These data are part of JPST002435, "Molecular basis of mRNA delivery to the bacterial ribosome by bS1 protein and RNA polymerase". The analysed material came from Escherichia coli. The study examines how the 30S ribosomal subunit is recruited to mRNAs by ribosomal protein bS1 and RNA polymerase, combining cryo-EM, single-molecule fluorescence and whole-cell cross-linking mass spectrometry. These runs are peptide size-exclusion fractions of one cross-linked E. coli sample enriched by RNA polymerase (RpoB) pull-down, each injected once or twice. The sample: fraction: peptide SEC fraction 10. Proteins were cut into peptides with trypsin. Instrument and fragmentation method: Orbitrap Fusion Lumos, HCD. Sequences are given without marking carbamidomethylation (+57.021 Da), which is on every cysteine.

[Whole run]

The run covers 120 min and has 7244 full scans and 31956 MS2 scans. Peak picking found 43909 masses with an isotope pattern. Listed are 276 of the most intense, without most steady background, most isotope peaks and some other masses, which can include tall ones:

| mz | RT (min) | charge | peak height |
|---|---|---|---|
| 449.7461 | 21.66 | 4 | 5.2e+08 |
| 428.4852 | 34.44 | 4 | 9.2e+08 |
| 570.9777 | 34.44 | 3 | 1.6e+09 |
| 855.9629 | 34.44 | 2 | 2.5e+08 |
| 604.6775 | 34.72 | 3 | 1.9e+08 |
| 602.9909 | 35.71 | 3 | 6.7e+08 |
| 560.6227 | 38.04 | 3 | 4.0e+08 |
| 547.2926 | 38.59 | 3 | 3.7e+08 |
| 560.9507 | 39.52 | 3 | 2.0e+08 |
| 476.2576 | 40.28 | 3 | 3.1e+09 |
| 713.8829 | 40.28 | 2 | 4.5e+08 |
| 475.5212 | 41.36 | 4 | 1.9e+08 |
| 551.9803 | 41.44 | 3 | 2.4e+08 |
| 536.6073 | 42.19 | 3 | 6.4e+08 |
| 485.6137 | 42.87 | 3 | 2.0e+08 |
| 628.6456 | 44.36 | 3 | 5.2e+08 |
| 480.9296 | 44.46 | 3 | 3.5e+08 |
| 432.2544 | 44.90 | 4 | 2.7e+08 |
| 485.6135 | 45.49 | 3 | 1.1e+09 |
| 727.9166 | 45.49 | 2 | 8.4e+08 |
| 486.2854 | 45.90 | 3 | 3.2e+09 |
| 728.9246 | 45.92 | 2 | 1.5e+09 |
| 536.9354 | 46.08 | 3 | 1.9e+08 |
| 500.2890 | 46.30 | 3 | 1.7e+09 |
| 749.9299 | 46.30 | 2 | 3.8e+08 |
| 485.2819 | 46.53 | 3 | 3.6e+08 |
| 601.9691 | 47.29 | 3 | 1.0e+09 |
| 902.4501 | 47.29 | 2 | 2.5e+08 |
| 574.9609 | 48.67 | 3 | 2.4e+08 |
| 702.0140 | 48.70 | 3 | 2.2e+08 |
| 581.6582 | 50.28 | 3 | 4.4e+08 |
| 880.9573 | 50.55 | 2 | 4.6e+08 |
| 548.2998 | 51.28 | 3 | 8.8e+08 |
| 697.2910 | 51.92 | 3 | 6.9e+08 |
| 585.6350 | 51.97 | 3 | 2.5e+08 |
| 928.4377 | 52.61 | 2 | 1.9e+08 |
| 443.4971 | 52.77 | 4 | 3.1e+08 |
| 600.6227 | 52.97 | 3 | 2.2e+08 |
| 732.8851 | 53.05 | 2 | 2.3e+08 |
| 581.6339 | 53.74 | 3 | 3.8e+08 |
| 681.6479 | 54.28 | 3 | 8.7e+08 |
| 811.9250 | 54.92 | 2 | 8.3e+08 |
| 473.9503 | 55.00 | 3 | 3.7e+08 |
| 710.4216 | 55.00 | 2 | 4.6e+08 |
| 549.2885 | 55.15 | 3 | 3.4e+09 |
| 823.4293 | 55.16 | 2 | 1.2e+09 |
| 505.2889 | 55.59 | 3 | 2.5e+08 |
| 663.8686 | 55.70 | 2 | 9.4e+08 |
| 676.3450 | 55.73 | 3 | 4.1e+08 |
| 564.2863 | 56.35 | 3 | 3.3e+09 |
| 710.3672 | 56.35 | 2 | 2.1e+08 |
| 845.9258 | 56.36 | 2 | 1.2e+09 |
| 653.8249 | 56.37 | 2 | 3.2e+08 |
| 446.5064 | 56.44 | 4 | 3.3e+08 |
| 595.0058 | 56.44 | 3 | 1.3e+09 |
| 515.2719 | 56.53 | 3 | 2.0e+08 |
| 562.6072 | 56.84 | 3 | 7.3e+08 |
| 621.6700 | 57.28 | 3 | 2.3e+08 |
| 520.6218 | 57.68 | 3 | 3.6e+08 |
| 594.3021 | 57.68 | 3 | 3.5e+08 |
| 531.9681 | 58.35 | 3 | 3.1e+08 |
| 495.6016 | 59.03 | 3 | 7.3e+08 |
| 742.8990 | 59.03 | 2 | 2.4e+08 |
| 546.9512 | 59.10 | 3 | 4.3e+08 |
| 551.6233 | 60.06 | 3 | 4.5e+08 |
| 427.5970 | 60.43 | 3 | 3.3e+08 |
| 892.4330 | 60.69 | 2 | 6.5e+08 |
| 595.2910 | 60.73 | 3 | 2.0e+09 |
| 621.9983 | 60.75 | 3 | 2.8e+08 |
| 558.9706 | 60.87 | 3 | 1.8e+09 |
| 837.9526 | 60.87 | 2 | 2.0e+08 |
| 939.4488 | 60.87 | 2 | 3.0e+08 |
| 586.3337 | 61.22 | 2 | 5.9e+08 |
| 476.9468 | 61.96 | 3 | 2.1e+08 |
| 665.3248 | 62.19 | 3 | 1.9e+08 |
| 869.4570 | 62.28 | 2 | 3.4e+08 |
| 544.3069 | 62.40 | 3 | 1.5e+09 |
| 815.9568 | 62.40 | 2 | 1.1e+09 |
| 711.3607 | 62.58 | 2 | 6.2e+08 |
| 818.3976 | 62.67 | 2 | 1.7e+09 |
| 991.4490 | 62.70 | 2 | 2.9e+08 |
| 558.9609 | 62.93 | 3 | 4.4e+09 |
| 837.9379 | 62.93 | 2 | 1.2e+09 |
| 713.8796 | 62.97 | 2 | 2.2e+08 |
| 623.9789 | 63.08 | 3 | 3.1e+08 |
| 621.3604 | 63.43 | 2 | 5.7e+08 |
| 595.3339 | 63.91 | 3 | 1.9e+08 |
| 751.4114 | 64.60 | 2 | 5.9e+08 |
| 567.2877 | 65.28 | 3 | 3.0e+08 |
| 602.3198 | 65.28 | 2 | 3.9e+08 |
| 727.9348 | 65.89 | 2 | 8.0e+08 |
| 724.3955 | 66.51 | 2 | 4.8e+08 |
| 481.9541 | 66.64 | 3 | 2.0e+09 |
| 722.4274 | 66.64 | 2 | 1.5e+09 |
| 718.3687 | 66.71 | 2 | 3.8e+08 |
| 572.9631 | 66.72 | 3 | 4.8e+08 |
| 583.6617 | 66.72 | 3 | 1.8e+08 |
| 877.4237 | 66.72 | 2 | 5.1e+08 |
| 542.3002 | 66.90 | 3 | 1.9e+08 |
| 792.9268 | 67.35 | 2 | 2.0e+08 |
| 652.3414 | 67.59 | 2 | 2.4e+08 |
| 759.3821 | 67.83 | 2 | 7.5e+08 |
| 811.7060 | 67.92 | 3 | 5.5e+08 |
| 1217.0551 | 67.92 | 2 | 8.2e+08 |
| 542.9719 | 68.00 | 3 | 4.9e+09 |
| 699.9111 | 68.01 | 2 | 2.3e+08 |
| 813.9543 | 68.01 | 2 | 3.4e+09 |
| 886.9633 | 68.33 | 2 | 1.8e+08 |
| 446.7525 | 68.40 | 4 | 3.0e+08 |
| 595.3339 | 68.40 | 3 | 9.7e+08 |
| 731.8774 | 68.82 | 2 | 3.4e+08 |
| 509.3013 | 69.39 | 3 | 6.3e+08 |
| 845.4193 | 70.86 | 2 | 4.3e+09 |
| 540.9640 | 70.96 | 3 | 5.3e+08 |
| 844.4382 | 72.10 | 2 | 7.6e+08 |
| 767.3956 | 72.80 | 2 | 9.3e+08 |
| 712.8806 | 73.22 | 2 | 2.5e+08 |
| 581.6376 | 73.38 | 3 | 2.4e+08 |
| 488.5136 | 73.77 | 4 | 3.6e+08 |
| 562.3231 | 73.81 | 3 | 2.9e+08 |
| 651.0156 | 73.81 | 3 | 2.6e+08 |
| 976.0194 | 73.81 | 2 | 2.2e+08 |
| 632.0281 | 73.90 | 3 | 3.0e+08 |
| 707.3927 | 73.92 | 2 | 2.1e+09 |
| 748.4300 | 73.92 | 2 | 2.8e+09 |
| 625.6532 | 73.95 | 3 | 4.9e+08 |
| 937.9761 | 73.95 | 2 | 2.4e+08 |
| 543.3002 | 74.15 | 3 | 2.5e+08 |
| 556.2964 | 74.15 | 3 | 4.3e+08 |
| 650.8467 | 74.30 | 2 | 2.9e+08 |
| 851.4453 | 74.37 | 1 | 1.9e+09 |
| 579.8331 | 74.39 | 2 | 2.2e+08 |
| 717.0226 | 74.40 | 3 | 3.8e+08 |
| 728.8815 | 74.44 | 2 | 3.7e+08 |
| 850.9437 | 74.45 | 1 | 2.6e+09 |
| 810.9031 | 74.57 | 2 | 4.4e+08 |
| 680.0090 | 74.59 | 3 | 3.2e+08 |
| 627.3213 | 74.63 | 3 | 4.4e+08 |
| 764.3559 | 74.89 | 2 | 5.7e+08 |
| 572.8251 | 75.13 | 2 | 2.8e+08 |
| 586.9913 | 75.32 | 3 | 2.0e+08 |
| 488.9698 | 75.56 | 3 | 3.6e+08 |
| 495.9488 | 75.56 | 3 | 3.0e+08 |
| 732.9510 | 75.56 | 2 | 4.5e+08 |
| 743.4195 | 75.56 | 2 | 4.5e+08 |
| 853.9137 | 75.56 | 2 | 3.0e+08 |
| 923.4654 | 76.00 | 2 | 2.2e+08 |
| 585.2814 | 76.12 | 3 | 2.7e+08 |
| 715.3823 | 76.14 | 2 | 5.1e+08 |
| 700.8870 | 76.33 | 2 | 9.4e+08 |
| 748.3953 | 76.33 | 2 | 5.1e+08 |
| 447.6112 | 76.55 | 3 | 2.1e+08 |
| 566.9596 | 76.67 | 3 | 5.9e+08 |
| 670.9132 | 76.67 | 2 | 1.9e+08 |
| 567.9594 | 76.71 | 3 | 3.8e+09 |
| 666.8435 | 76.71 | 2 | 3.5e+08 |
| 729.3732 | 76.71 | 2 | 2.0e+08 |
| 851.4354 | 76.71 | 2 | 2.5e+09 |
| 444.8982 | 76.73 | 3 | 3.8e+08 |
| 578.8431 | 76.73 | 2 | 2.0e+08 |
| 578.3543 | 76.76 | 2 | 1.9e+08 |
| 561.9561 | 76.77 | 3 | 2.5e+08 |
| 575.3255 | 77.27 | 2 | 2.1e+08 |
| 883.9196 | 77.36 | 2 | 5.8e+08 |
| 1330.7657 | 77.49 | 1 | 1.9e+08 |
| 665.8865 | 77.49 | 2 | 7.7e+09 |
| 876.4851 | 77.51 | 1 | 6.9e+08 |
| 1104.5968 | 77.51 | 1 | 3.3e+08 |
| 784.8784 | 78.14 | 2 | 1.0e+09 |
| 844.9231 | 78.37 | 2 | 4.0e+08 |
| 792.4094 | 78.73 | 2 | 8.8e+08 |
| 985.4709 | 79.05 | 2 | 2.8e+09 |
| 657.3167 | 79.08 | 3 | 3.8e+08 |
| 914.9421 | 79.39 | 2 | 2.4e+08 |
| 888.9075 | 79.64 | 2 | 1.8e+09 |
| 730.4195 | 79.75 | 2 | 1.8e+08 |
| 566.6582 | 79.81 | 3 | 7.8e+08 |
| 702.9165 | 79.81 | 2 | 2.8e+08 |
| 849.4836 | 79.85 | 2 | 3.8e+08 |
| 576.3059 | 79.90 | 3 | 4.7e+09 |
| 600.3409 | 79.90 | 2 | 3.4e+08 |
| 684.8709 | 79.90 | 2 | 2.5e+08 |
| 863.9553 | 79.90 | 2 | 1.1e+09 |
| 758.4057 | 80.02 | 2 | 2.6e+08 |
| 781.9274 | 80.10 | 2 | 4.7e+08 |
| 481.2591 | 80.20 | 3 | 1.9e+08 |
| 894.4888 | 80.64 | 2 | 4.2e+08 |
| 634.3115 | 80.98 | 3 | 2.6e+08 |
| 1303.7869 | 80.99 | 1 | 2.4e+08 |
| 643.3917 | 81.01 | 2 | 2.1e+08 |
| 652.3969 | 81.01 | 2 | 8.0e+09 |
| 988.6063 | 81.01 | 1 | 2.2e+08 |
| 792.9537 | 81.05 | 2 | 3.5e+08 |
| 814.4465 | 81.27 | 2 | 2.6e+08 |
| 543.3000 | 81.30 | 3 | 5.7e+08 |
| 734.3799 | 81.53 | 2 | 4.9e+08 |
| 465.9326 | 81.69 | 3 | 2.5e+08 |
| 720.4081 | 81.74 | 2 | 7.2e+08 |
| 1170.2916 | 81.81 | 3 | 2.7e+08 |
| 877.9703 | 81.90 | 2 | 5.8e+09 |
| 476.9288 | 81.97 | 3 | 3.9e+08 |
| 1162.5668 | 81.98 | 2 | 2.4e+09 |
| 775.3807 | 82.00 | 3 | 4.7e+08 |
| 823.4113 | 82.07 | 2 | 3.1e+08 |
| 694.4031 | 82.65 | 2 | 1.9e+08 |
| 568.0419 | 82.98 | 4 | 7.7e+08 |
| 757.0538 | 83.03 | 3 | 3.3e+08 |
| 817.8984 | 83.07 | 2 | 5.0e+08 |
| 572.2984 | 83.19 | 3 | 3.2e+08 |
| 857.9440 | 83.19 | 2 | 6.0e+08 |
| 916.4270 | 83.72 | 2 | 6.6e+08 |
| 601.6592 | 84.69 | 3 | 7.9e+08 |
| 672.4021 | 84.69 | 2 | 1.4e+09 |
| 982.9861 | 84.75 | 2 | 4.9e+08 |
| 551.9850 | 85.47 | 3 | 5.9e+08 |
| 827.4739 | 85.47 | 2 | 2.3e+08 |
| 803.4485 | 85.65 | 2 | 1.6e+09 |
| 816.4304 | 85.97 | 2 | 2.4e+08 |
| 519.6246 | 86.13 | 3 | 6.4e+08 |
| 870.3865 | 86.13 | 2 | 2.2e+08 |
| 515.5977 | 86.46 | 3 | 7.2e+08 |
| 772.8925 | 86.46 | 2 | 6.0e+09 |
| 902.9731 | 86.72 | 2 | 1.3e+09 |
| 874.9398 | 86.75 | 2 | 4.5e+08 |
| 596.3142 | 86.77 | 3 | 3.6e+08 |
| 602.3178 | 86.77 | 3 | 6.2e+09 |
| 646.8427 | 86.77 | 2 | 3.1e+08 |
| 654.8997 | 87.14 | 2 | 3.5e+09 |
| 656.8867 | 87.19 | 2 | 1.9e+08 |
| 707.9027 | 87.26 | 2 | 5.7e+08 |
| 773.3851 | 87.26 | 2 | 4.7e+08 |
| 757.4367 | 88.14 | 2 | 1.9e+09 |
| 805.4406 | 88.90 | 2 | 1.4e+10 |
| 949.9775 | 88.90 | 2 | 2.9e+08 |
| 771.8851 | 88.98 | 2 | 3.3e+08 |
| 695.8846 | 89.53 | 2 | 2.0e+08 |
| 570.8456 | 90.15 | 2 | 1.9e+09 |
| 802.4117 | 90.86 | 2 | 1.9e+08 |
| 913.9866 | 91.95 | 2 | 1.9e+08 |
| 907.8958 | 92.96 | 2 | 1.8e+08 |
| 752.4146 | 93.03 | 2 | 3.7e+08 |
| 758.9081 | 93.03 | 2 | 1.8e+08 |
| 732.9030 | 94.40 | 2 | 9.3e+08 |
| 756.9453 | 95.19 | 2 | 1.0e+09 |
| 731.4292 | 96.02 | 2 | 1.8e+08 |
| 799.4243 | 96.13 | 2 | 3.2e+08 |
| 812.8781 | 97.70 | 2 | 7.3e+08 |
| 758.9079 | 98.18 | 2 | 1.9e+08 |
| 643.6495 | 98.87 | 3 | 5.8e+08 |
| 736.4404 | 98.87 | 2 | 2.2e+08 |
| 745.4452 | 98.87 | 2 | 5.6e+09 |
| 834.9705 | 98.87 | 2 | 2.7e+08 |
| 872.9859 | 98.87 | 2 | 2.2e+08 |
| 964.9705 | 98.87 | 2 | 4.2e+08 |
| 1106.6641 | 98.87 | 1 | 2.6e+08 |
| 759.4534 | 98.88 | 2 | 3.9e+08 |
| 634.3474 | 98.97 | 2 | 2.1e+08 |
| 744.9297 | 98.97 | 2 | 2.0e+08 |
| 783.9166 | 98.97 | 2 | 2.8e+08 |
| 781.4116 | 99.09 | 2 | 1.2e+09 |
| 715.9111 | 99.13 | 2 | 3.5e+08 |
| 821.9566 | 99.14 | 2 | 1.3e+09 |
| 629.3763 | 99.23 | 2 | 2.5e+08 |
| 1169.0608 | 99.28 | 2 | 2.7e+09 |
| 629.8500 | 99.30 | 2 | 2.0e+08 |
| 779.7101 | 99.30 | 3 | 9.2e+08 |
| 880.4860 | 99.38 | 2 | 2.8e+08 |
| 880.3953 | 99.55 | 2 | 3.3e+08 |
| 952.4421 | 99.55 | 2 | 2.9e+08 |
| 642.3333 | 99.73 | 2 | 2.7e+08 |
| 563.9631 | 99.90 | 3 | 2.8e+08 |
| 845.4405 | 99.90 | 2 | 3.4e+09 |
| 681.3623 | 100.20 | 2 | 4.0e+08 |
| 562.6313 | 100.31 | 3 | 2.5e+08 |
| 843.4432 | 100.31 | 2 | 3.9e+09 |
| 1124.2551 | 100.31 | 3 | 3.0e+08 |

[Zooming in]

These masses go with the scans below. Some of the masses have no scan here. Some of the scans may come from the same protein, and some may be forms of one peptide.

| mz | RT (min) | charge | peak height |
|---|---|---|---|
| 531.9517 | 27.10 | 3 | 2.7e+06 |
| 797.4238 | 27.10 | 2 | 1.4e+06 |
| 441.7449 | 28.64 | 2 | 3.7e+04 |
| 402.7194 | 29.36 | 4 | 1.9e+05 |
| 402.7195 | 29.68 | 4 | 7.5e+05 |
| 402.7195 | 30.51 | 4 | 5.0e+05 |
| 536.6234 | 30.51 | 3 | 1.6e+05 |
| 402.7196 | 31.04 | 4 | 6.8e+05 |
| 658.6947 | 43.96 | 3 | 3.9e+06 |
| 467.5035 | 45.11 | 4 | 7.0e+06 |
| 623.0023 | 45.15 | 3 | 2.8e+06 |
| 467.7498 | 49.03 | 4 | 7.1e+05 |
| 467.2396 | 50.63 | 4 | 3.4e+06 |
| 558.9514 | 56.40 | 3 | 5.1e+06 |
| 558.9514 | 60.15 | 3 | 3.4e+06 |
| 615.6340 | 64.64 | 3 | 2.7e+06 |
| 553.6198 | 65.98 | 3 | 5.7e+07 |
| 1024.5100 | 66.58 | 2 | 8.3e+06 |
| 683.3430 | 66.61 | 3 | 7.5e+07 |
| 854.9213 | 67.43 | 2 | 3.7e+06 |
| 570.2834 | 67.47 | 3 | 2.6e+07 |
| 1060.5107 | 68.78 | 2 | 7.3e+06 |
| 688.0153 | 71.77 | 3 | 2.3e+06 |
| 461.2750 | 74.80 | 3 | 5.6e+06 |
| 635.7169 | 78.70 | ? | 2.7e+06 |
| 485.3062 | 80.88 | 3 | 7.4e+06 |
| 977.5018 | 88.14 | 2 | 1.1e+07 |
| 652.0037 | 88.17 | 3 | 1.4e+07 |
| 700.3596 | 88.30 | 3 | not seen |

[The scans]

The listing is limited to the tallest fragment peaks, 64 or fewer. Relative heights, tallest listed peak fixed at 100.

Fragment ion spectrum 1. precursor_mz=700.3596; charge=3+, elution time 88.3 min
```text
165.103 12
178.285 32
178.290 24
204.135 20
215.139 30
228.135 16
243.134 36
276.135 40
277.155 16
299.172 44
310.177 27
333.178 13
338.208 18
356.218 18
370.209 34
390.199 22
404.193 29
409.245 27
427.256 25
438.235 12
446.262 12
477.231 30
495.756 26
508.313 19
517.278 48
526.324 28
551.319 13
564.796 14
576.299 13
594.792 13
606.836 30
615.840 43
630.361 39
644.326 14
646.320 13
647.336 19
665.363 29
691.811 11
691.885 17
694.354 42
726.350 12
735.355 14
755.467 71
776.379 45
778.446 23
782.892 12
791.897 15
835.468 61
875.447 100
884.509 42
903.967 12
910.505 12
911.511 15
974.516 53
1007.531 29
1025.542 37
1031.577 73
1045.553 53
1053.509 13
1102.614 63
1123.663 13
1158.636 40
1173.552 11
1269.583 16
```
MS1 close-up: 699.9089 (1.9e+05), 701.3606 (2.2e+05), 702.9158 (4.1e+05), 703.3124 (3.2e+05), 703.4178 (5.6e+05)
Peptide candidates:
- FQQLLGDGSQW(+3.99)GLNLQYK (0.90)
Identified fragments: 276.135 = b2, 310.177 = y2, 370.209 = int. QQL, 404.193 = b3, 438.235 = y3, 517.278 = b4, 551.319 = y4, 630.361 = b5, 665.363 = y5, 694.354 = prec-H2O+++, 726.350 = y13-H2O++, 735.355 = y13++, 778.446 = y6, 782.892 = y14-H2O++, 791.897 = y14++, 835.468 = y7, 1025.542 = y8

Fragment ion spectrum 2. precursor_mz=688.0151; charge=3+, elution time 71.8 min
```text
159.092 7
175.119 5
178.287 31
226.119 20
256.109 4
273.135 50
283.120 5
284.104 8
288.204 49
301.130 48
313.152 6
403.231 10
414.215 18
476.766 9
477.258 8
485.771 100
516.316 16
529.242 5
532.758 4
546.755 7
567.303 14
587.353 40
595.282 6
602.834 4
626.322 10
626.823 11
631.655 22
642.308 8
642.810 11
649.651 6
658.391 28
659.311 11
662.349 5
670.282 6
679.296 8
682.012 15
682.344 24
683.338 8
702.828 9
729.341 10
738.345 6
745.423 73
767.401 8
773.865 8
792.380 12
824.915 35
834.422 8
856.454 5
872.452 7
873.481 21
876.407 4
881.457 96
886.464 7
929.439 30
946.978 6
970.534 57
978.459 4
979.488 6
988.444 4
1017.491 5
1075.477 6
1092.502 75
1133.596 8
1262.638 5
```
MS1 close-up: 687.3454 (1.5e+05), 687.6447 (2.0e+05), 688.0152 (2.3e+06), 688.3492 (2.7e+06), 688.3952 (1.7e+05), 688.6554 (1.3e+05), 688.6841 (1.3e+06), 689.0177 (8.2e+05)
Peptide candidates:
- NWIDKE(+14.02)EYPQSAAIDLR (0.60)
- NWIDKEE(+14.02)YPQSAAIDLR (0.15)
- NWIDK(+14.02)EEYPQSAAIDLR (0.10)
Identified fragments (top candidate): 159.092 = Imm-W, 175.119 = y1, 226.119 = int. PQ, 273.135 = a2, 283.120 = b2-H2O, 284.104 = b2-NH3, 288.204 = y2, 301.130 = b2, 313.152 = int. PQS, 403.231 = y3, 414.215 = b3, 476.766 = y9-H2O++, 477.258 = y9-NH3++, 485.771 = y9++, 516.316 = y4, 529.242 = b4, 546.755 = b8++, 567.303 = y10++, 587.353 = y5, 595.282 = b9++, 658.391 = y6, 659.311 = b10++, 682.012 = prec-H2O+++, 682.344 = prec-NH3+++, 702.828 = b11++, 729.341 = b12-H2O++, 738.345 = b12++, 745.423 = y7, 767.401 = y13++, 773.865 = b13++, 824.915 = y14++, 856.454 = y8-NH3, 872.452 = y15-H2O++, 873.481 = y8, 881.457 = y15++, 929.439 = b7, 970.534 = y9, 1075.477 = b8-NH3, 1092.502 = b8, 1133.596 = y10, 1262.638 = y11

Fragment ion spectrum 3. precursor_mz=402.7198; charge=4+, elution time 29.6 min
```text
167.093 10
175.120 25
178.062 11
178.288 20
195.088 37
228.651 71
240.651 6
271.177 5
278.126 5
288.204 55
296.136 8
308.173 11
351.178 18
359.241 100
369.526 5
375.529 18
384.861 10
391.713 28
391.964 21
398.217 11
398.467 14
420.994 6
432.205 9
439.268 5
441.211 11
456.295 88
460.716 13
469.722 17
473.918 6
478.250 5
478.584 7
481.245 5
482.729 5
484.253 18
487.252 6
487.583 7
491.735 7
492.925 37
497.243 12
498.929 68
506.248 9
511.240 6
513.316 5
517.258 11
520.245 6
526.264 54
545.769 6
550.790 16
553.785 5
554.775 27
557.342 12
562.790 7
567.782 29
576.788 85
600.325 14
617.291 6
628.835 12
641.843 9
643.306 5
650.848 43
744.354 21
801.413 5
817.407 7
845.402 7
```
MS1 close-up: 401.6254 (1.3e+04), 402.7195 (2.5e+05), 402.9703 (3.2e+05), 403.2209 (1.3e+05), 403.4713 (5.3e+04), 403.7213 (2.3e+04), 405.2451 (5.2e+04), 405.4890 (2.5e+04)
Peptide candidates:
- IGHTVE(+14.02)REDTPAIR (0.50)
- IGHTVER(+14.02)EDTPAIR (0.25)
- IGHTVERE(+14.02)DTPAIR (0.10)
- something unlisted (0.15)
Identified fragments (top candidate): 167.093 = int. GH-CO, 175.120 = y1, 195.088 = int. GH, 228.651 = y4++, 271.177 = y2-NH3, 278.126 = int. GHT-H2O, 288.204 = y2, 296.136 = int. GHT, 308.173 = b3, 351.178 = b9+++, 359.241 = y3, 384.861 = b10+++, 398.217 = prec-H2O++++, 398.467 = prec-H2O++++ isotope, 439.268 = y4-NH3, 456.295 = y4, 478.584 = b13+++, 481.245 = int. HTVE(+14.02), 498.929 = y13+++, 517.258 = b9-H2O++, 526.264 = b9++, 550.790 = y9++, 557.342 = y5, 567.782 = b10-H2O++, 576.788 = b10++, 600.325 = y10++, 641.843 = y11-H2O++, 650.848 = y11++, 801.413 = y7

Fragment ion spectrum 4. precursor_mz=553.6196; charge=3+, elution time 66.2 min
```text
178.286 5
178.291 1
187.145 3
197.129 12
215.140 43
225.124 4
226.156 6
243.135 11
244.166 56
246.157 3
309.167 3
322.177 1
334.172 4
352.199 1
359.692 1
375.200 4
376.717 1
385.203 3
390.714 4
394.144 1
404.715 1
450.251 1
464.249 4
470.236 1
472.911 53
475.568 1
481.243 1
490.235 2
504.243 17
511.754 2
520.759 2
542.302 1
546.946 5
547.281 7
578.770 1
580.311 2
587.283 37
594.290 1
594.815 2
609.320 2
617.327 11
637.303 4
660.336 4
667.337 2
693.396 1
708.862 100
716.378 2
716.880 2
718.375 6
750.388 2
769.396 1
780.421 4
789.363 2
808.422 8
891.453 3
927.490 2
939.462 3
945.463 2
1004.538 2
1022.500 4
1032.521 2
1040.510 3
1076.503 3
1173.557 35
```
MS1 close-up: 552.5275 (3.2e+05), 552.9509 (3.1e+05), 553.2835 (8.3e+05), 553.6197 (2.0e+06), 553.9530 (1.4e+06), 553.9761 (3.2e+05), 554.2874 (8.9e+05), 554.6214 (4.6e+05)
Peptide candidates:
- EIPMRPGQLFMDPK (0.99)
Identified fragments: 215.140 = a2, 225.124 = b2-H2O, 226.156 = y2-H2O, 243.135 = b2, 244.166 = y2, 322.177 = b3-H2O, 385.203 = int. PMR, 394.144 = int. FMD, 472.911 = y12+++, 490.235 = y4, 594.815 = y10++, 609.320 = b5-H2O, 637.303 = y5, 660.336 = y11++, 667.337 = int. PMRPGQ, 708.862 = y12++, 750.388 = y6, 891.453 = b8-H2O, 1004.538 = b9-H2O, 1032.521 = y9

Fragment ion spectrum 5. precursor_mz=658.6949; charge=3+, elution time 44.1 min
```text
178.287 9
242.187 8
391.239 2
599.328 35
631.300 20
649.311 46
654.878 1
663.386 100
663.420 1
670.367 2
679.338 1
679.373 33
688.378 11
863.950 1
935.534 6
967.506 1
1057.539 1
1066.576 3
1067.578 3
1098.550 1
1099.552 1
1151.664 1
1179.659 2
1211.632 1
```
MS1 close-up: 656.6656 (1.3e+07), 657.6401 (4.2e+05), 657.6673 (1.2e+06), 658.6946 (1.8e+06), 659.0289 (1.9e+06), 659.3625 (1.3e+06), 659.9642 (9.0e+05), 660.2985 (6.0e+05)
Peptide candidates: none found

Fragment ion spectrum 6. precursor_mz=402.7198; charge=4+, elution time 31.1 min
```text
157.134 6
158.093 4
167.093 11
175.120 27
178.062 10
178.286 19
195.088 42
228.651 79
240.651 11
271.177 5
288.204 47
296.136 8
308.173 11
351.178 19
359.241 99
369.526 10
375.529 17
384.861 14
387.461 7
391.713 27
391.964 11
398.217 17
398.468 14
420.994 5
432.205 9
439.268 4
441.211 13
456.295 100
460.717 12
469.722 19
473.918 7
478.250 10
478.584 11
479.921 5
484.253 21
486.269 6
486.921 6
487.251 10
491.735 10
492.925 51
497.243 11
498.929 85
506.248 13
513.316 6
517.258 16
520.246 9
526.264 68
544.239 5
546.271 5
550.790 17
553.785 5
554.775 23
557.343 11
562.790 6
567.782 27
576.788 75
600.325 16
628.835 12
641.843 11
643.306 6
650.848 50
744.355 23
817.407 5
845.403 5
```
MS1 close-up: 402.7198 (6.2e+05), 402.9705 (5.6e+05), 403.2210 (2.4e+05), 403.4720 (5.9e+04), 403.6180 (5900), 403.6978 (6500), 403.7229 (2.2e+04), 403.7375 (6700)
Peptide candidates:
- IGHTVERE(+14.02)DTPAIR (0.45)
- IGHTVER(+14.02)EDTPAIR (0.20)
- IGHTVERED(+14.02)TPAIR (0.20)
- IGHTVE(+14.02)REDTPAIR (0.05)
Identified fragments (top candidate): 158.093 = y1-NH3, 167.093 = int. GH-CO, 175.120 = y1, 195.088 = int. GH, 228.651 = y4++, 271.177 = y2-NH3, 288.204 = y2, 296.136 = int. GHT, 308.173 = b3, 351.178 = b9+++, 359.241 = y3, 384.861 = b10+++, 398.217 = prec-H2O++++, 398.468 = prec-H2O++++ isotope, 439.268 = y4-NH3, 456.295 = y4, 478.584 = b13+++, 479.921 = y12+++, 486.269 = y8++, 498.929 = y13+++, 517.258 = b9-H2O++, 526.264 = b9++, 544.239 = int. ERE(+14.02)D, 550.790 = y9++, 557.343 = y5, 567.782 = b10-H2O++, 576.788 = b10++, 600.325 = y10++, 641.843 = y11-H2O++, 650.848 = y11++

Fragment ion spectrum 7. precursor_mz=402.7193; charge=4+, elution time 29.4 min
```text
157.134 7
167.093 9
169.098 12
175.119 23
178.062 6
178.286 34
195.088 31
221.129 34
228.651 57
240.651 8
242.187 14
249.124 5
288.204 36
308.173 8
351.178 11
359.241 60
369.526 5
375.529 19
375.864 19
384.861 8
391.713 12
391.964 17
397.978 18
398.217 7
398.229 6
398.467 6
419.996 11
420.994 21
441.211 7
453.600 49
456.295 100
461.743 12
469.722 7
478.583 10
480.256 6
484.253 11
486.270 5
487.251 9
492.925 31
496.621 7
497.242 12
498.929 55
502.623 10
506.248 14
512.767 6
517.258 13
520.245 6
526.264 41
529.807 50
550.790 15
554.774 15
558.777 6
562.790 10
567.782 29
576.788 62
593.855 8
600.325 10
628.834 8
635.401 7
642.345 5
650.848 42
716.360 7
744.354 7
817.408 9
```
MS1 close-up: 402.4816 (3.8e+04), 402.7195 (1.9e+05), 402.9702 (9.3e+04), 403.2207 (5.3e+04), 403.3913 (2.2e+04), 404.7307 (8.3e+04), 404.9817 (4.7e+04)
Peptide candidates: unknown

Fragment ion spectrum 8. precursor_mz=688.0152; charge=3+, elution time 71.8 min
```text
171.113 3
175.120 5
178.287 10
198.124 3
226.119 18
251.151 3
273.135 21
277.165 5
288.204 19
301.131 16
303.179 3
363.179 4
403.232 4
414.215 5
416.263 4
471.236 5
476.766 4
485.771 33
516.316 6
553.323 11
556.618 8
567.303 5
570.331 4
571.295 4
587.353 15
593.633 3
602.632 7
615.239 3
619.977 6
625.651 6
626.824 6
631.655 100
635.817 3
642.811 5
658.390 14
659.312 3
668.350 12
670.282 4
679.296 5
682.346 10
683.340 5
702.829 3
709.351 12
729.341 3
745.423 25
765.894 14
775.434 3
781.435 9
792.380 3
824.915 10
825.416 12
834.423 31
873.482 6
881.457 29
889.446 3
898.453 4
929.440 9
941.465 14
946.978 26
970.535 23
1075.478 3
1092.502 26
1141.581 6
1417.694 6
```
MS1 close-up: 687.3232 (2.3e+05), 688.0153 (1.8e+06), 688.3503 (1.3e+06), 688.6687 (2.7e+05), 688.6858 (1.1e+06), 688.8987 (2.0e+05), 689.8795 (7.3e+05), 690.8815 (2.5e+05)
Peptide candidates: no peptide assigned

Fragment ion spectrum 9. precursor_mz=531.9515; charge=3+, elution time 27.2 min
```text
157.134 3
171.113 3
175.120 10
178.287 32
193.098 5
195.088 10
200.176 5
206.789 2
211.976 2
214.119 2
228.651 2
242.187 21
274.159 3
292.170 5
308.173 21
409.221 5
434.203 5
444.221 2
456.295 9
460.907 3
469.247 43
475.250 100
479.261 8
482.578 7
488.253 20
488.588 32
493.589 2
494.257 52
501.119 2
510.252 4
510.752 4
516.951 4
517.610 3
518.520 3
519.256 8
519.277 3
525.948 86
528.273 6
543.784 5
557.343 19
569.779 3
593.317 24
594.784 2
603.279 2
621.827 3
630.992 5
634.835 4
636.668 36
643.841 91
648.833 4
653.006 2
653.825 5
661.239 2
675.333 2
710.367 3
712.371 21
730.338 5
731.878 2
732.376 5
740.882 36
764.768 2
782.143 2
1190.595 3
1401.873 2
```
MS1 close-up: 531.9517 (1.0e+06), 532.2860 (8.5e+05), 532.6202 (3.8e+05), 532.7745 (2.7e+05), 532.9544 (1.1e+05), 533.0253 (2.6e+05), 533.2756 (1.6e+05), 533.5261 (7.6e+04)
Peptide candidates:
- IGHTVEREDTPAIR (0.99)
Identified fragments: 171.113 = b2, 175.120 = y1, 195.088 = int. GH, 228.651 = y4++, 308.173 = b3, 409.221 = b4, 456.295 = y4, 475.250 = y12+++, 479.261 = y8++, 494.257 = y13+++, 510.252 = b9-H2O++, 510.752 = b9-H2O++ isotope, 519.256 = b9++, 525.948 = prec-H2O+++, 543.784 = y9++, 557.343 = y5, 569.779 = b10++, 593.317 = y10++, 634.835 = y11-H2O++, 643.841 = y11++, 653.825 = b12++, 710.367 = b13++, 712.371 = y12++, 731.878 = y13-H2O++, 740.882 = y13++

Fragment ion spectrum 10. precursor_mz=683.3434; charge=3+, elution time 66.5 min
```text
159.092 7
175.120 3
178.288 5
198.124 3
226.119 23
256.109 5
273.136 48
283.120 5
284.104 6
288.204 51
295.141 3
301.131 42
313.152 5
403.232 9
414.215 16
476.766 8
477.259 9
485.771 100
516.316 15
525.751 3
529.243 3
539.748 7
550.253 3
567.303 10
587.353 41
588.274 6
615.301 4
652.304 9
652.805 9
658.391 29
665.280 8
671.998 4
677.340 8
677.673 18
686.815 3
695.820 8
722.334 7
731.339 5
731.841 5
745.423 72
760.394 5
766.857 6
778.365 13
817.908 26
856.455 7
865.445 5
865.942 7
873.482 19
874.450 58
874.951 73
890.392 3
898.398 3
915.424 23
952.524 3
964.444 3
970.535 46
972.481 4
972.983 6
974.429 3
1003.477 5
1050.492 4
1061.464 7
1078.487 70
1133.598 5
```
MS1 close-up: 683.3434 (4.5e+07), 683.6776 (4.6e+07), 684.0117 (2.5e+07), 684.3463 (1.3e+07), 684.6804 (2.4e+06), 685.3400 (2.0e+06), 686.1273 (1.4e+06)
Peptide candidates:
- NWIDKEEYPQSAAIDLR (0.99)
Identified fragments: 159.092 = Imm-W, 175.120 = y1, 198.124 = int. PQ-CO, 226.119 = int. PQ, 273.136 = a2, 283.120 = b2-H2O, 284.104 = b2-NH3, 288.204 = y2, 295.141 = int. PQS-H2O, 301.131 = b2, 313.152 = int. PQS, 403.232 = y3, 414.215 = b3, 476.766 = y9-H2O++, 477.259 = y9-NH3++, 485.771 = y9++, 516.316 = y4, 529.243 = b4, 539.748 = b8++, 550.253 = int. KEEY, 567.303 = y10++, 587.353 = y5, 588.274 = b9++, 652.304 = b10++, 652.805 = b10++ isotope, 658.391 = y6, 677.340 = prec-H2O+++, 677.673 = prec-NH3+++, 686.815 = b11-H2O++, 695.820 = b11++, 722.334 = b12-H2O++, 731.339 = b12++, 731.841 = b12++ isotope, 745.423 = y7, 760.394 = y13++, 766.857 = b13++, 817.908 = y14++, 856.455 = y8-NH3, 865.445 = y15-H2O++, 865.942 = y15-NH3++, 873.482 = y8, 874.450 = y15++, 874.951 = y15++ isotope, 898.398 = b7-NH3, 915.424 = b7, 952.524 = y9-H2O, 970.535 = y9, 1050.492 = a8, 1061.464 = b8-NH3, 1078.487 = b8, 1133.598 = y10

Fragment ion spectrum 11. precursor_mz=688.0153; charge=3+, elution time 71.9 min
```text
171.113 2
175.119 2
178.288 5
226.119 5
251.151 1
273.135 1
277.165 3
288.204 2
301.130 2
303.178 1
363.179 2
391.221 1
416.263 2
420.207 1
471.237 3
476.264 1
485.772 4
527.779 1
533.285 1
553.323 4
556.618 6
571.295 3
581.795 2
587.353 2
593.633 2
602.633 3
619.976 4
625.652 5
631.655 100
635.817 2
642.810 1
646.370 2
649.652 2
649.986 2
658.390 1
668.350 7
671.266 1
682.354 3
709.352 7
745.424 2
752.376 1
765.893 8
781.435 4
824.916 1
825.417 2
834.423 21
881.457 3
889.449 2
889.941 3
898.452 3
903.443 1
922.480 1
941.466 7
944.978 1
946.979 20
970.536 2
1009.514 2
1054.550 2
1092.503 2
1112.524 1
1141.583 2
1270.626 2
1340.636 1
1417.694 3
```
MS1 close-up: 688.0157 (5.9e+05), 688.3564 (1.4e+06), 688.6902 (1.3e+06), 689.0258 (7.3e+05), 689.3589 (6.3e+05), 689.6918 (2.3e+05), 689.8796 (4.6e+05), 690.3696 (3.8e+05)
Peptide candidates: unassigned

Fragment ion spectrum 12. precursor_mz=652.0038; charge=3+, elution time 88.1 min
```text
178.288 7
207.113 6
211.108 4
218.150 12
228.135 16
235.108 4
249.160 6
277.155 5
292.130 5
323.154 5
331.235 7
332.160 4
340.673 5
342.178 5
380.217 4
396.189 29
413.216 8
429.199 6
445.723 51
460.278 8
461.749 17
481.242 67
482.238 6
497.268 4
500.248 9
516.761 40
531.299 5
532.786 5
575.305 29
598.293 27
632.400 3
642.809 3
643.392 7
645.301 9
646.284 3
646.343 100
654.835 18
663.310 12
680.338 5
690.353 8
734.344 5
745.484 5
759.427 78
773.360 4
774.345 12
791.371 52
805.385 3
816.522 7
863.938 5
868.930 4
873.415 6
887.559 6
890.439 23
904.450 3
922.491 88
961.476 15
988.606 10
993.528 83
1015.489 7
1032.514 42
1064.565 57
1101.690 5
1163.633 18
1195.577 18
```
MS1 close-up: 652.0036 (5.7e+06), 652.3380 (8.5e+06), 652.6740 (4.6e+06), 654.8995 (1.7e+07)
Peptide candidates:
- VQNASYQVAAYLADEIAK (0.99)
Identified fragments: 207.113 = int. AY-CO, 211.108 = b2-NH3, 218.150 = y2, 228.135 = b2, 235.108 = int. AY, 249.160 = int. YL-CO, 277.155 = int. YL, 292.130 = int. YQ, 331.235 = y3, 342.178 = b3, 380.217 = y7++, 396.189 = b4-NH3, 413.216 = b4, 429.199 = int. LADE, 460.278 = y4, 461.749 = y8++, 482.238 = b5-H2O, 497.268 = y9++, 500.248 = b5, 532.786 = y10++, 575.305 = y5, 645.301 = b6-H2O, 646.284 = b6-NH3, 646.343 = y6, 663.310 = b6, 759.427 = y7, 773.360 = b7-H2O, 774.345 = b7-NH3, 791.371 = b7, 863.938 = y16++, 873.415 = b8-NH3, 890.439 = b8, 922.491 = y8, 961.476 = b9, 993.528 = y9, 1015.489 = b10-NH3, 1032.514 = b10, 1064.565 = y10, 1163.633 = y11, 1195.577 = b11

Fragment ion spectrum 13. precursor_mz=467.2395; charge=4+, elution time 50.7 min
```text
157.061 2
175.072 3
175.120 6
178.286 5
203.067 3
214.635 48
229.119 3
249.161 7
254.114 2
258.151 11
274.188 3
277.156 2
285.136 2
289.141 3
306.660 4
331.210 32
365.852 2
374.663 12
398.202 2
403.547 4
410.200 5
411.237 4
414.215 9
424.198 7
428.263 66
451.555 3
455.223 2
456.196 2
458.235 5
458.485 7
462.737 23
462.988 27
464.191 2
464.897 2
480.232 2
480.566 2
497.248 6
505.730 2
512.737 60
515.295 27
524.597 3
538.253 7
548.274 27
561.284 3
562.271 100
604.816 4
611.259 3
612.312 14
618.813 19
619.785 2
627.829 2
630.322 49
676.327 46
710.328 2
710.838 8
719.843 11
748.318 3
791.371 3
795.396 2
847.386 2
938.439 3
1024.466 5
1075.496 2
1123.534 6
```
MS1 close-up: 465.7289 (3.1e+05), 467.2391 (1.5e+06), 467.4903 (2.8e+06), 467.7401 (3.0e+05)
Peptide candidates:
- LYHFPHGGDVIDSPGVR (0.99)
Identified fragments: 175.072 = int. DS-CO, 175.120 = y1, 203.067 = int. DS, 214.635 = y4++, 229.119 = int. ID, 249.161 = a2, 258.151 = y5++, 274.188 = y2, 277.156 = b2, 285.136 = int. HF, 306.660 = y6-H2O++, 331.210 = y3, 398.202 = b6++, 411.237 = y4-NH3, 414.215 = b3, 428.263 = y4, 455.223 = b8++, 462.737 = prec-H2O++++, 462.988 = prec-H2O++++ isotope, 464.191 = int. PHGGD, 480.232 = b13+++, 480.566 = b13+++ isotope, 512.737 = b9++, 515.295 = y5, 561.284 = b4, 562.271 = b10++, 612.312 = y6-H2O, 618.813 = b11++, 630.322 = y6, 676.327 = b12++, 710.838 = b13-H2O++, 719.843 = b13++, 795.396 = b6, 1024.466 = b9, 1123.534 = b10

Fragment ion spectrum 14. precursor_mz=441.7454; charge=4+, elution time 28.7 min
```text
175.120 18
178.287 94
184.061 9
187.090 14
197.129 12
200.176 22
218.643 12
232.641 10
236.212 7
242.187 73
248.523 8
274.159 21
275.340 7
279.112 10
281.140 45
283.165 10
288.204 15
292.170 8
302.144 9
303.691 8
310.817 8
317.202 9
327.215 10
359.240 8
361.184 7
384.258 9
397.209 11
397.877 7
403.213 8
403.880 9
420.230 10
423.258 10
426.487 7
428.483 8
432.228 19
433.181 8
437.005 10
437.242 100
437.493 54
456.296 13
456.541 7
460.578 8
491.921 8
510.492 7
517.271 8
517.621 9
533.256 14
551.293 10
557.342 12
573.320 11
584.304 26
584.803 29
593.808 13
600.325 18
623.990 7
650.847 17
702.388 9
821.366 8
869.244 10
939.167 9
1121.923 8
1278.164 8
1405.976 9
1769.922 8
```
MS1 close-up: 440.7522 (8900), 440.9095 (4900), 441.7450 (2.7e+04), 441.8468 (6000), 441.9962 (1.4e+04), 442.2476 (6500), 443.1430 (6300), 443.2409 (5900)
Peptide candidates:
- RIGHTVE(+14.02)REDTPAIR (0.30)
- RIGHTVERE(+14.02)DTPAIR (0.30)
- RIGHTVER(+14.02)EDTPAIR (0.15)
- RIGHTVERED(+14.02)TPAIR (0.10)
Identified fragments (top candidate): 175.120 = y1, 232.641 = b4++, 274.159 = b5-H2O++, 283.165 = b5++, 288.204 = y2, 327.215 = b3, 359.240 = y3, 403.213 = b10+++, 437.242 = prec-H2O++++, 437.493 = prec-NH3++++, 456.296 = y4, 557.342 = y5, 600.325 = y10++, 650.847 = y11++

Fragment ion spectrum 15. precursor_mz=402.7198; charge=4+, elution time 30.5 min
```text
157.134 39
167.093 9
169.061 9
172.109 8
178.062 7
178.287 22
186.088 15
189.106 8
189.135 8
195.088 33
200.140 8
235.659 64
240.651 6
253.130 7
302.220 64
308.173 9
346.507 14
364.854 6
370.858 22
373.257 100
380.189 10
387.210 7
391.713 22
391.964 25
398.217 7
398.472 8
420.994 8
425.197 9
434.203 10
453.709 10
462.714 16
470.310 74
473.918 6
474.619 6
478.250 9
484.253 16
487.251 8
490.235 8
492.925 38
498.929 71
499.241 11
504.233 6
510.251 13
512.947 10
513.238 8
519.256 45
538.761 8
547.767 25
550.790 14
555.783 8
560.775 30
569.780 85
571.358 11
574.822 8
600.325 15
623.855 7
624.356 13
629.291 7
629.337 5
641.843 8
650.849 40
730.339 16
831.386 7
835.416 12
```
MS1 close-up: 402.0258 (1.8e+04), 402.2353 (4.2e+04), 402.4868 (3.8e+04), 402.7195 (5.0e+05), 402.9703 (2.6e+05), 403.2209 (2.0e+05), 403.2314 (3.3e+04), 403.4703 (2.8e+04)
Relative to scan 9, the neutral mass is about 14.02 Da heavier. The peaks in common include that scan's b3, b9++ and b10++. Shifted by that mass, divided by the ion's charge: scan 9's y1 to 189.135, y4 to 470.310, y4++ to 235.659, y5 to 571.358, y9++ to 550.790.
Peptide candidates:
- IGHTVEREDTPAIR(+14.02) (0.90)
Identified fragments: 167.093 = int. GH-CO, 172.109 = y1-NH3, 189.135 = y1, 195.088 = int. GH, 235.659 = y4++, 302.220 = y2, 308.173 = b3, 346.507 = b9+++, 373.257 = y3, 380.189 = b10+++, 398.217 = prec-H2O++++, 470.310 = y4, 473.918 = b13+++, 498.929 = y13+++, 510.251 = b9-H2O++, 519.256 = b9++, 550.790 = y9++, 560.775 = b10-H2O++, 569.780 = b10++, 571.358 = y5, 600.325 = y10++, 641.843 = y11-H2O++, 650.849 = y11++

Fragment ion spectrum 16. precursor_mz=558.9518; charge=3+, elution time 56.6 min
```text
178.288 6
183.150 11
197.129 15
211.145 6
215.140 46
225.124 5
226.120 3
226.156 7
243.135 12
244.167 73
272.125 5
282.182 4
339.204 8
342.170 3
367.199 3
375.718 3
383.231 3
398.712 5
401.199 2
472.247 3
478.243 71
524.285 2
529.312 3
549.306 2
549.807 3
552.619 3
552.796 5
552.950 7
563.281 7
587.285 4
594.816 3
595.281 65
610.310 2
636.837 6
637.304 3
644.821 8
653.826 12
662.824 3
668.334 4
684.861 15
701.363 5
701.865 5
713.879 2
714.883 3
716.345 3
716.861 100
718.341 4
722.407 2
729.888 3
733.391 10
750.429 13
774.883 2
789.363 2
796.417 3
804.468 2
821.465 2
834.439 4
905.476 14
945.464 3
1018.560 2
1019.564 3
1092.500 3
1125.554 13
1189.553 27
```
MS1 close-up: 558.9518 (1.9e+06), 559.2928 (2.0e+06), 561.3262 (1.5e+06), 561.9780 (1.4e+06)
Against scan 4, the neutral mass is about 16.00 Da heavier. Shared peaks include scan 4's b2, y2, y5 and y10++. Moved by the same mass, divided by the ion's charge: scan 4's y11++ to 668.334, y12++ to 716.861, y12+++ to 478.243.
Peptide candidates:
- EIPM(+15.99)RPGQLFMDPK (0.90)
Identified fragments: 215.140 = a2, 225.124 = b2-H2O, 226.156 = y2-H2O, 243.135 = b2, 244.167 = y2, 342.170 = y3-NH3, 401.199 = int. PM(+15.99)R, 478.243 = y12+++, 552.950 = prec-H2O+++, 594.816 = y10++, 637.304 = y5, 668.334 = y11++, 684.861 = y12-CH4SO++, 716.345 = b12++, 716.861 = y12++

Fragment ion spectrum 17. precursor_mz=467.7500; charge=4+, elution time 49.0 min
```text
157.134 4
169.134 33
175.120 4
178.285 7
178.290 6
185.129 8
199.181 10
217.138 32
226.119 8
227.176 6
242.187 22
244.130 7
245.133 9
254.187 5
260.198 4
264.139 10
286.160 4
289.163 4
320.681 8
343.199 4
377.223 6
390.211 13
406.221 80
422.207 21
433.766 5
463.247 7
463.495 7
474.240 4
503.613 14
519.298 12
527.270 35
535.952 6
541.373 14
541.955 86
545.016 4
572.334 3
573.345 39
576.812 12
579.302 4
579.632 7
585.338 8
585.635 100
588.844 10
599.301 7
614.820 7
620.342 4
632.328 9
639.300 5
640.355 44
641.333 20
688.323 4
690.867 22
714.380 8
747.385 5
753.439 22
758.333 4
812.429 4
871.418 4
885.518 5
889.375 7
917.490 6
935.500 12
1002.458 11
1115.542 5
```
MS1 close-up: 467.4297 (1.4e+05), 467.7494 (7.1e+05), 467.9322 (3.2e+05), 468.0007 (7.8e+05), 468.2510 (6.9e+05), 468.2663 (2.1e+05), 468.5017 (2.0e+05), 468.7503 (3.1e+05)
Peptide candidates:
- LMDKVEN(+0.98)GNIILHTNR (0.98)
Identified fragments: 175.120 = y1, 199.181 = int. II-CO, 217.138 = a2, 227.176 = int. II, 244.130 = int. DK, 245.133 = b2, 264.139 = y4++, 289.163 = y2, 320.681 = y5++, 343.199 = int. DKV, 377.223 = y6++, 390.211 = y3, 433.766 = y7++, 463.247 = prec-H2O++++, 463.495 = prec-NH3++++, 474.240 = int. MDKV, 503.613 = y13+++, 519.298 = y9++, 527.270 = y4, 541.955 = y14+++, 576.812 = y10++, 585.635 = y15+++, 614.820 = b11++, 632.328 = y11-H2O++, 640.355 = y5, 641.333 = y11++, 690.867 = y12++, 753.439 = y6, 812.429 = y14++, 1002.458 = b9, 1115.542 = b10

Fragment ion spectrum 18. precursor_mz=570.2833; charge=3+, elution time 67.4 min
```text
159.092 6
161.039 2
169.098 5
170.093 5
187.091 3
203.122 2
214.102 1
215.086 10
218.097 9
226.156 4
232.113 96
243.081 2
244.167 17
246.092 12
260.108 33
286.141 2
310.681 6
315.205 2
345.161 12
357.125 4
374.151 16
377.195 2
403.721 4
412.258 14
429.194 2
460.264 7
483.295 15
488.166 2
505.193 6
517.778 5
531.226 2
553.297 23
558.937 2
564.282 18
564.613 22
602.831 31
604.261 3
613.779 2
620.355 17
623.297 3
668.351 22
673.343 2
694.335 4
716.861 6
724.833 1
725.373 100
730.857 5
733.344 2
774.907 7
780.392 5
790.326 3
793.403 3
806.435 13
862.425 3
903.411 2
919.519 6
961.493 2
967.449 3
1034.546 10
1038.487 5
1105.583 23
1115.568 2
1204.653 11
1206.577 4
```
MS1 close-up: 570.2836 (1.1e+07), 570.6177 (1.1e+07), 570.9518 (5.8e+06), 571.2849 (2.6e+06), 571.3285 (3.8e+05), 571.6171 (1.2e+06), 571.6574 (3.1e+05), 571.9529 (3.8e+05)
Peptide candidates:
- CVNMVADLWHAPAPK (0.99)
Identified fragments: 159.092 = Imm-W, 169.098 = int. AP, 218.097 = int. NM-CO, 226.156 = y2-H2O, 232.113 = a2, 244.167 = y2, 246.092 = int. NM, 260.108 = b2, 286.141 = int. VAD, 310.681 = y6++, 315.205 = y3, 345.161 = int. VNM, 357.125 = b3-NH3, 374.151 = b3, 377.195 = int. HAPA, 403.721 = y7++, 412.258 = y4, 460.264 = y8++, 483.295 = y5, 488.166 = b4-NH3, 505.193 = b4, 517.778 = y9++, 553.297 = y10++, 564.282 = prec-H2O+++, 564.613 = prec-NH3+++, 602.831 = y11++, 604.261 = b5, 613.779 = b10++, 620.355 = y6, 668.351 = y12++, 716.861 = y13-NH3++, 724.833 = b13-NH3++, 725.373 = y13++, 733.344 = b13++, 774.907 = y14++, 790.326 = b7, 806.435 = y7, 903.411 = b8, 919.519 = y8, 1034.546 = y9, 1105.583 = y10, 1204.653 = y11

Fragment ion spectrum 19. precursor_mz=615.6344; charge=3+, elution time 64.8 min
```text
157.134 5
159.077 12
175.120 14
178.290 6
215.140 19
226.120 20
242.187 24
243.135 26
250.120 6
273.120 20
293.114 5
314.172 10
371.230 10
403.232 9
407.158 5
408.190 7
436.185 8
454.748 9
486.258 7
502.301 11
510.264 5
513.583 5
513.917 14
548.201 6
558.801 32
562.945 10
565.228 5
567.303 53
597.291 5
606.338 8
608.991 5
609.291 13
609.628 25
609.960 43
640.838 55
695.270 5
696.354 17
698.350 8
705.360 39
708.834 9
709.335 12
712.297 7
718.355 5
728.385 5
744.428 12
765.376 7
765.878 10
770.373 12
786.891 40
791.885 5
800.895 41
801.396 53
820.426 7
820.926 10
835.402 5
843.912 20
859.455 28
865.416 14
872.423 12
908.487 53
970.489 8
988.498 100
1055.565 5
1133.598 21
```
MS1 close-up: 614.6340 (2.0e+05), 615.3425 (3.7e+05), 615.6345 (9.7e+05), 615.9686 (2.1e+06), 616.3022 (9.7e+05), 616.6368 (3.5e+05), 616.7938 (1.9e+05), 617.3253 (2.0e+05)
Peptide candidates:
- TGNYEFPQPLHDALDK (0.99)
Identified fragments: 159.077 = b2, 226.120 = int. PQ, 273.120 = b3, 293.114 = int. YE, 407.158 = int. NYE, 408.190 = a4, 436.185 = b4, 454.748 = y8++, 510.264 = y9-NH3++, 548.201 = b5-NH3, 562.945 = y14+++, 565.228 = b5, 567.303 = y10++, 609.628 = prec-H2O+++, 609.960 = prec-NH3+++, 640.838 = y11++, 695.270 = b6-NH3, 696.354 = y12-H2O++, 698.350 = y6, 705.360 = y12++, 712.297 = b6, 786.891 = y13++, 835.402 = y14-NH3++, 843.912 = y14++, 872.423 = y15++, 908.487 = y8, 1133.598 = y10

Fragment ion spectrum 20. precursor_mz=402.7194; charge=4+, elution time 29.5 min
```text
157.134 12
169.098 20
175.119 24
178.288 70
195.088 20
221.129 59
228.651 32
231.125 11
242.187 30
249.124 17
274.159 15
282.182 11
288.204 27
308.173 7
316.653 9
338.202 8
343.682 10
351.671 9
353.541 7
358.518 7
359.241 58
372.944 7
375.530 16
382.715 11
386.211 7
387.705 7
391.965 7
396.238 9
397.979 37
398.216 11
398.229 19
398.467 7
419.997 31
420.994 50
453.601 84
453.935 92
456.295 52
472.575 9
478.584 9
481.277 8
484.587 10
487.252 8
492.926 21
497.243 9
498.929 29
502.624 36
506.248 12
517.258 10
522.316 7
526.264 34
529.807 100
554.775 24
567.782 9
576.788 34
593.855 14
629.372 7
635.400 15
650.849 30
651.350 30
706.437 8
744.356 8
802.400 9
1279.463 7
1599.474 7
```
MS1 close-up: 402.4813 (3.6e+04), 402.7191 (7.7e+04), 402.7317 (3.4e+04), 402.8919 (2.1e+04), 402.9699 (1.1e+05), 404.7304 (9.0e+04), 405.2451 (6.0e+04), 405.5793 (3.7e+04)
The same precursor as scan 15. A modification may sit on another residue here, which would move the fragments between the two sites. Shared peaks include scan 15's b3, y11++ and y13+++.
Peptide candidates:
- IGHTVE(+14.02)REDTPAIR (0.70)
- IGHTVERE(+14.02)DTPAIR (0.10)
- IGHTVER(+14.02)EDTPAIR (0.05)
- something unlisted (0.15)
Identified fragments (top candidate): 175.119 = y1, 228.651 = y4++, 282.182 = int. PAI, 288.204 = y2, 308.173 = b3, 359.241 = y3, 398.216 = prec-H2O++++, 398.467 = prec-NH3++++, 456.295 = y4, 478.584 = b13+++, 498.929 = y13+++, 517.258 = b9-H2O++, 526.264 = b9++, 567.782 = b10-H2O++, 576.788 = b10++, 650.849 = y11++, 651.350 = b6

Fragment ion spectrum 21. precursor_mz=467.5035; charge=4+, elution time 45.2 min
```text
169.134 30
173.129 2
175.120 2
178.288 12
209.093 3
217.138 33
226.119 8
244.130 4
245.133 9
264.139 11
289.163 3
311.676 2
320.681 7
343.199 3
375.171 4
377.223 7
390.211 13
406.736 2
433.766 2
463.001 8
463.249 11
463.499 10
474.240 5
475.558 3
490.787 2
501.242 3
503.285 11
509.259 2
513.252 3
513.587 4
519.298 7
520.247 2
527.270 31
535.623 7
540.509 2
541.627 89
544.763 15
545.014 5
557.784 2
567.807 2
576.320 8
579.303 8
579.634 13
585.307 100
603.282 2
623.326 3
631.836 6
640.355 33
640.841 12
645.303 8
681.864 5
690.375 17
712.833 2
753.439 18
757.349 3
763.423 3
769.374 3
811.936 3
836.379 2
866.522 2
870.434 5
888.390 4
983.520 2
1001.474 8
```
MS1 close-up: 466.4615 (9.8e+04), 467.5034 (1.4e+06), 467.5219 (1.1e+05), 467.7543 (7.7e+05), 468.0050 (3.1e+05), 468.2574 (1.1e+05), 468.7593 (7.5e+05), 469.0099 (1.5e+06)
Compared with scan 17, this peptide measures about 0.99 Da lighter. Recurring here: that scan's y4, y4++, y5, y5++, y6, y6++, y7++ and y9++. Moved by the same mass, divided by the ion's charge: that scan's b9 to 1001.474, y10++ to 576.320, y11++ to 640.841, y12++ to 690.375, y13+++ to 503.285.
Peptide candidates:
- LMDKVENGNIILHTNR (0.99)
Identified fragments: 175.120 = y1, 217.138 = a2, 244.130 = int. DK, 245.133 = b2, 264.139 = y4++, 289.163 = y2, 311.676 = y5-H2O++, 320.681 = y5++, 343.199 = int. DKV, 375.171 = int. MDK, 377.223 = y6++, 390.211 = y3, 433.766 = y7++, 463.001 = prec-H2O++++, 463.249 = prec-NH3++++, 463.499 = prec-NH3++++ isotope, 474.240 = int. MDKV, 490.787 = y8++, 501.242 = b9++, 503.285 = y13+++, 509.259 = y4-H2O, 519.298 = y9++, 527.270 = y4, 541.627 = y14+++, 557.784 = b10++, 567.807 = y10-NH3++, 576.320 = y10++, 585.307 = y15+++, 623.326 = y5-NH3, 631.836 = y11-H2O++, 640.355 = y5, 640.841 = y11++, 681.864 = y12-NH3++, 690.375 = y12++, 753.439 = y6, 811.936 = y14++, 866.522 = y7, 1001.474 = b9

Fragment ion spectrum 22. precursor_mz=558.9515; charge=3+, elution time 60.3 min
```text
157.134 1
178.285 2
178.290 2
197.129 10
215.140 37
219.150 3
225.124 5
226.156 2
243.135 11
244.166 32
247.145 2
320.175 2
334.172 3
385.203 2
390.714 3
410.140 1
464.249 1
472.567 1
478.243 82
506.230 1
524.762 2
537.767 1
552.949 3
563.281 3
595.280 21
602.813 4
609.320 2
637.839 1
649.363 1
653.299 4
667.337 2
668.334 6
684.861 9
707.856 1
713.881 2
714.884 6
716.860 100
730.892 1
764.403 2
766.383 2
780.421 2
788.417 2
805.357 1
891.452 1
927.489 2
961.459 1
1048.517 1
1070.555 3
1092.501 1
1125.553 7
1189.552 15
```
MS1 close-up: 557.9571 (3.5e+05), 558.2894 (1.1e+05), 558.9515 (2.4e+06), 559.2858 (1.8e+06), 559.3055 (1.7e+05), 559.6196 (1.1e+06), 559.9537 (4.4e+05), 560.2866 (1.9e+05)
Same precursor as scan 16, but 4 min later. A modification may sit on another residue here, which would move the fragments between the two sites. The peaks in common include that scan's b2, y2, y11++, y12++ and y12+++.
Peptide candidates:
- EIPMRPGQLFM(+15.99)DPK (0.99)
Identified fragments: 215.140 = a2, 225.124 = b2-H2O, 226.156 = y2-H2O, 243.135 = b2, 244.166 = y2, 385.203 = int. PMR, 410.140 = int. FM(+15.99)D, 478.243 = y12+++, 506.230 = y4, 524.762 = y9++, 552.949 = prec-H2O+++, 602.813 = y10++, 609.320 = b5-H2O, 653.299 = y5, 667.337 = int. PMRPGQ, 668.334 = y11++, 684.861 = y12-CH4SO++, 707.856 = y12-H2O++, 716.860 = y12++, 764.403 = y13-H2O++, 766.383 = y6, 891.452 = b8-H2O, 1048.517 = y9

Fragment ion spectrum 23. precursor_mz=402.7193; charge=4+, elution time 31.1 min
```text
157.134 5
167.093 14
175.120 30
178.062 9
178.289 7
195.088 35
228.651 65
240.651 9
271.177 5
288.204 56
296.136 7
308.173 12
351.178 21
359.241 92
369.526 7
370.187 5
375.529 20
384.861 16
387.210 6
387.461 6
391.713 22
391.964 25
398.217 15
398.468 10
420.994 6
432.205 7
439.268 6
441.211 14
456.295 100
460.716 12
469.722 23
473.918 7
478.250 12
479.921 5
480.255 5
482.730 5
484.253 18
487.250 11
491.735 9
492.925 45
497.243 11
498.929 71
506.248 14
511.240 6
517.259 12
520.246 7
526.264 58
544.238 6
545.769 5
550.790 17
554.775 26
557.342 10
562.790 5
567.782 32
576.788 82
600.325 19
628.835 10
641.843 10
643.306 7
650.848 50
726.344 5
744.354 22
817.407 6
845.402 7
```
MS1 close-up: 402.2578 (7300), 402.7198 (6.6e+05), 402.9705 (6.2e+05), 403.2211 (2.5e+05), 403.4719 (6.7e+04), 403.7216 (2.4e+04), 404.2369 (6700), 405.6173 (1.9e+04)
Peptide candidates:
- IGHTVERE(+14.02)DTPAIR (0.30)
- IGHTVE(+14.02)REDTPAIR (0.30)
- IGHTVER(+14.02)EDTPAIR (0.15)
- IGHTVERED(+14.02)TPAIR (0.10)
Identified fragments (top candidate): 167.093 = int. GH-CO, 175.120 = y1, 195.088 = int. GH, 228.651 = y4++, 271.177 = y2-NH3, 288.204 = y2, 296.136 = int. GHT, 308.173 = b3, 351.178 = b9+++, 359.241 = y3, 384.861 = b10+++, 398.217 = prec-H2O++++, 398.468 = prec-H2O++++ isotope, 439.268 = y4-NH3, 456.295 = y4, 479.921 = y12+++, 480.255 = y12+++ isotope, 498.929 = y13+++, 517.259 = b9-H2O++, 526.264 = b9++, 544.238 = int. ERE(+14.02)D, 550.790 = y9++, 557.342 = y5, 567.782 = b10-H2O++, 576.788 = b10++, 600.325 = y10++, 641.843 = y11-H2O++, 650.848 = y11++

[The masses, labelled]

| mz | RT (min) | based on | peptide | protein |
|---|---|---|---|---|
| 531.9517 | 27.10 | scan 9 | IGHTVEREDTPAIR | rpmD |
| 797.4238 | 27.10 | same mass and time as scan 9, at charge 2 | IGHTVEREDTPAIR | rpmD |
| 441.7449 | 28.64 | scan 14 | RIGHTVE(+14.02)REDTPAIR (site uncertain) | rpmD |
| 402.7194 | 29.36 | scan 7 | not assigned | - |
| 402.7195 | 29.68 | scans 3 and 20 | IGHTVE(+14.02)REDTPAIR (site uncertain) | rpmD |
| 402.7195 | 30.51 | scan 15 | IGHTVEREDTPAIR(+14.02) | rpmD |
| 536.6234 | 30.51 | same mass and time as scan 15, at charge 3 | IGHTVEREDTPAIR(+14.02) | rpmD |
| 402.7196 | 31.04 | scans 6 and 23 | IGHTVERE(+14.02)DTPAIR (site uncertain) | rpmD |
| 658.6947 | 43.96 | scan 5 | not assigned | - |
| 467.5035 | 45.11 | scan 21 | LMDKVENGNIILHTNR | trxB |
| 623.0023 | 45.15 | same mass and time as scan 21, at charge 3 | LMDKVENGNIILHTNR | trxB |
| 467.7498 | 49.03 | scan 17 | LMDKVEN(+0.98)GNIILHTNR | trxB |
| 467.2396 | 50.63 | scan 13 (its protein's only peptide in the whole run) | LYHFPHGGDVIDSPGVR | rsgA (rests on one peptide) |
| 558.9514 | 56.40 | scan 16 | EIPM(+15.99)RPGQLFMDPK | gadB (or a close relative) |
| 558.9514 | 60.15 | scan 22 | EIPMRPGQLFM(+15.99)DPK | gadB (or a close relative) |
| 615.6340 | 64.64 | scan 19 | TGNYEFPQPLHDALDK | gadB (or a close relative) |
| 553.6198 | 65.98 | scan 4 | EIPMRPGQLFMDPK | gadB (or a close relative) |
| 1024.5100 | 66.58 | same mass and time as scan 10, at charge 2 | NWIDKEEYPQSAAIDLR | gadB (or a close relative) |
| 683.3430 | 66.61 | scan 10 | NWIDKEEYPQSAAIDLR | gadB (or a close relative) |
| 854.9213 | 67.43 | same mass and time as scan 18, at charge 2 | CVNMVADLWHAPAPK | gadB (or a close relative) |
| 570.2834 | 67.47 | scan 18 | CVNMVADLWHAPAPK | gadB (or a close relative) |
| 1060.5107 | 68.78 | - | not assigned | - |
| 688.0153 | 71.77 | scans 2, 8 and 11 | NWIDKE(+14.02)EYPQSAAIDLR (site uncertain) | gadB (or a close relative) |
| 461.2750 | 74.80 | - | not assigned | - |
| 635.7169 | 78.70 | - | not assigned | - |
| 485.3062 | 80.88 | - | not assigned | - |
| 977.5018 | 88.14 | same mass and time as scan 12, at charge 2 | VQNASYQVAAYLADEIAK | gadB (or a close relative) |
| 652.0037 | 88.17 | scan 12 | VQNASYQVAAYLADEIAK | gadB (or a close relative) |
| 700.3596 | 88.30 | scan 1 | FQQLLGDGSQW(+3.99)GLNLQYK | rfbA |

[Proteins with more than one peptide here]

- Scans 2, 4, 10, 12, 16, 18, 19 and 22: 5 peptides of Glutamate decarboxylase beta (gadB, P69911). These scans cover residues 83-114, 179-192, 214-229 and 342-359 of its 466 residues. Each could also come from a close relative.
- Scans 3, 6, 9, 14, 15, 20 and 23: 2 peptides of Large ribosomal subunit protein uL30 (rpmD, P0AG53). These scans cover residues 31-45 of its 59 residues.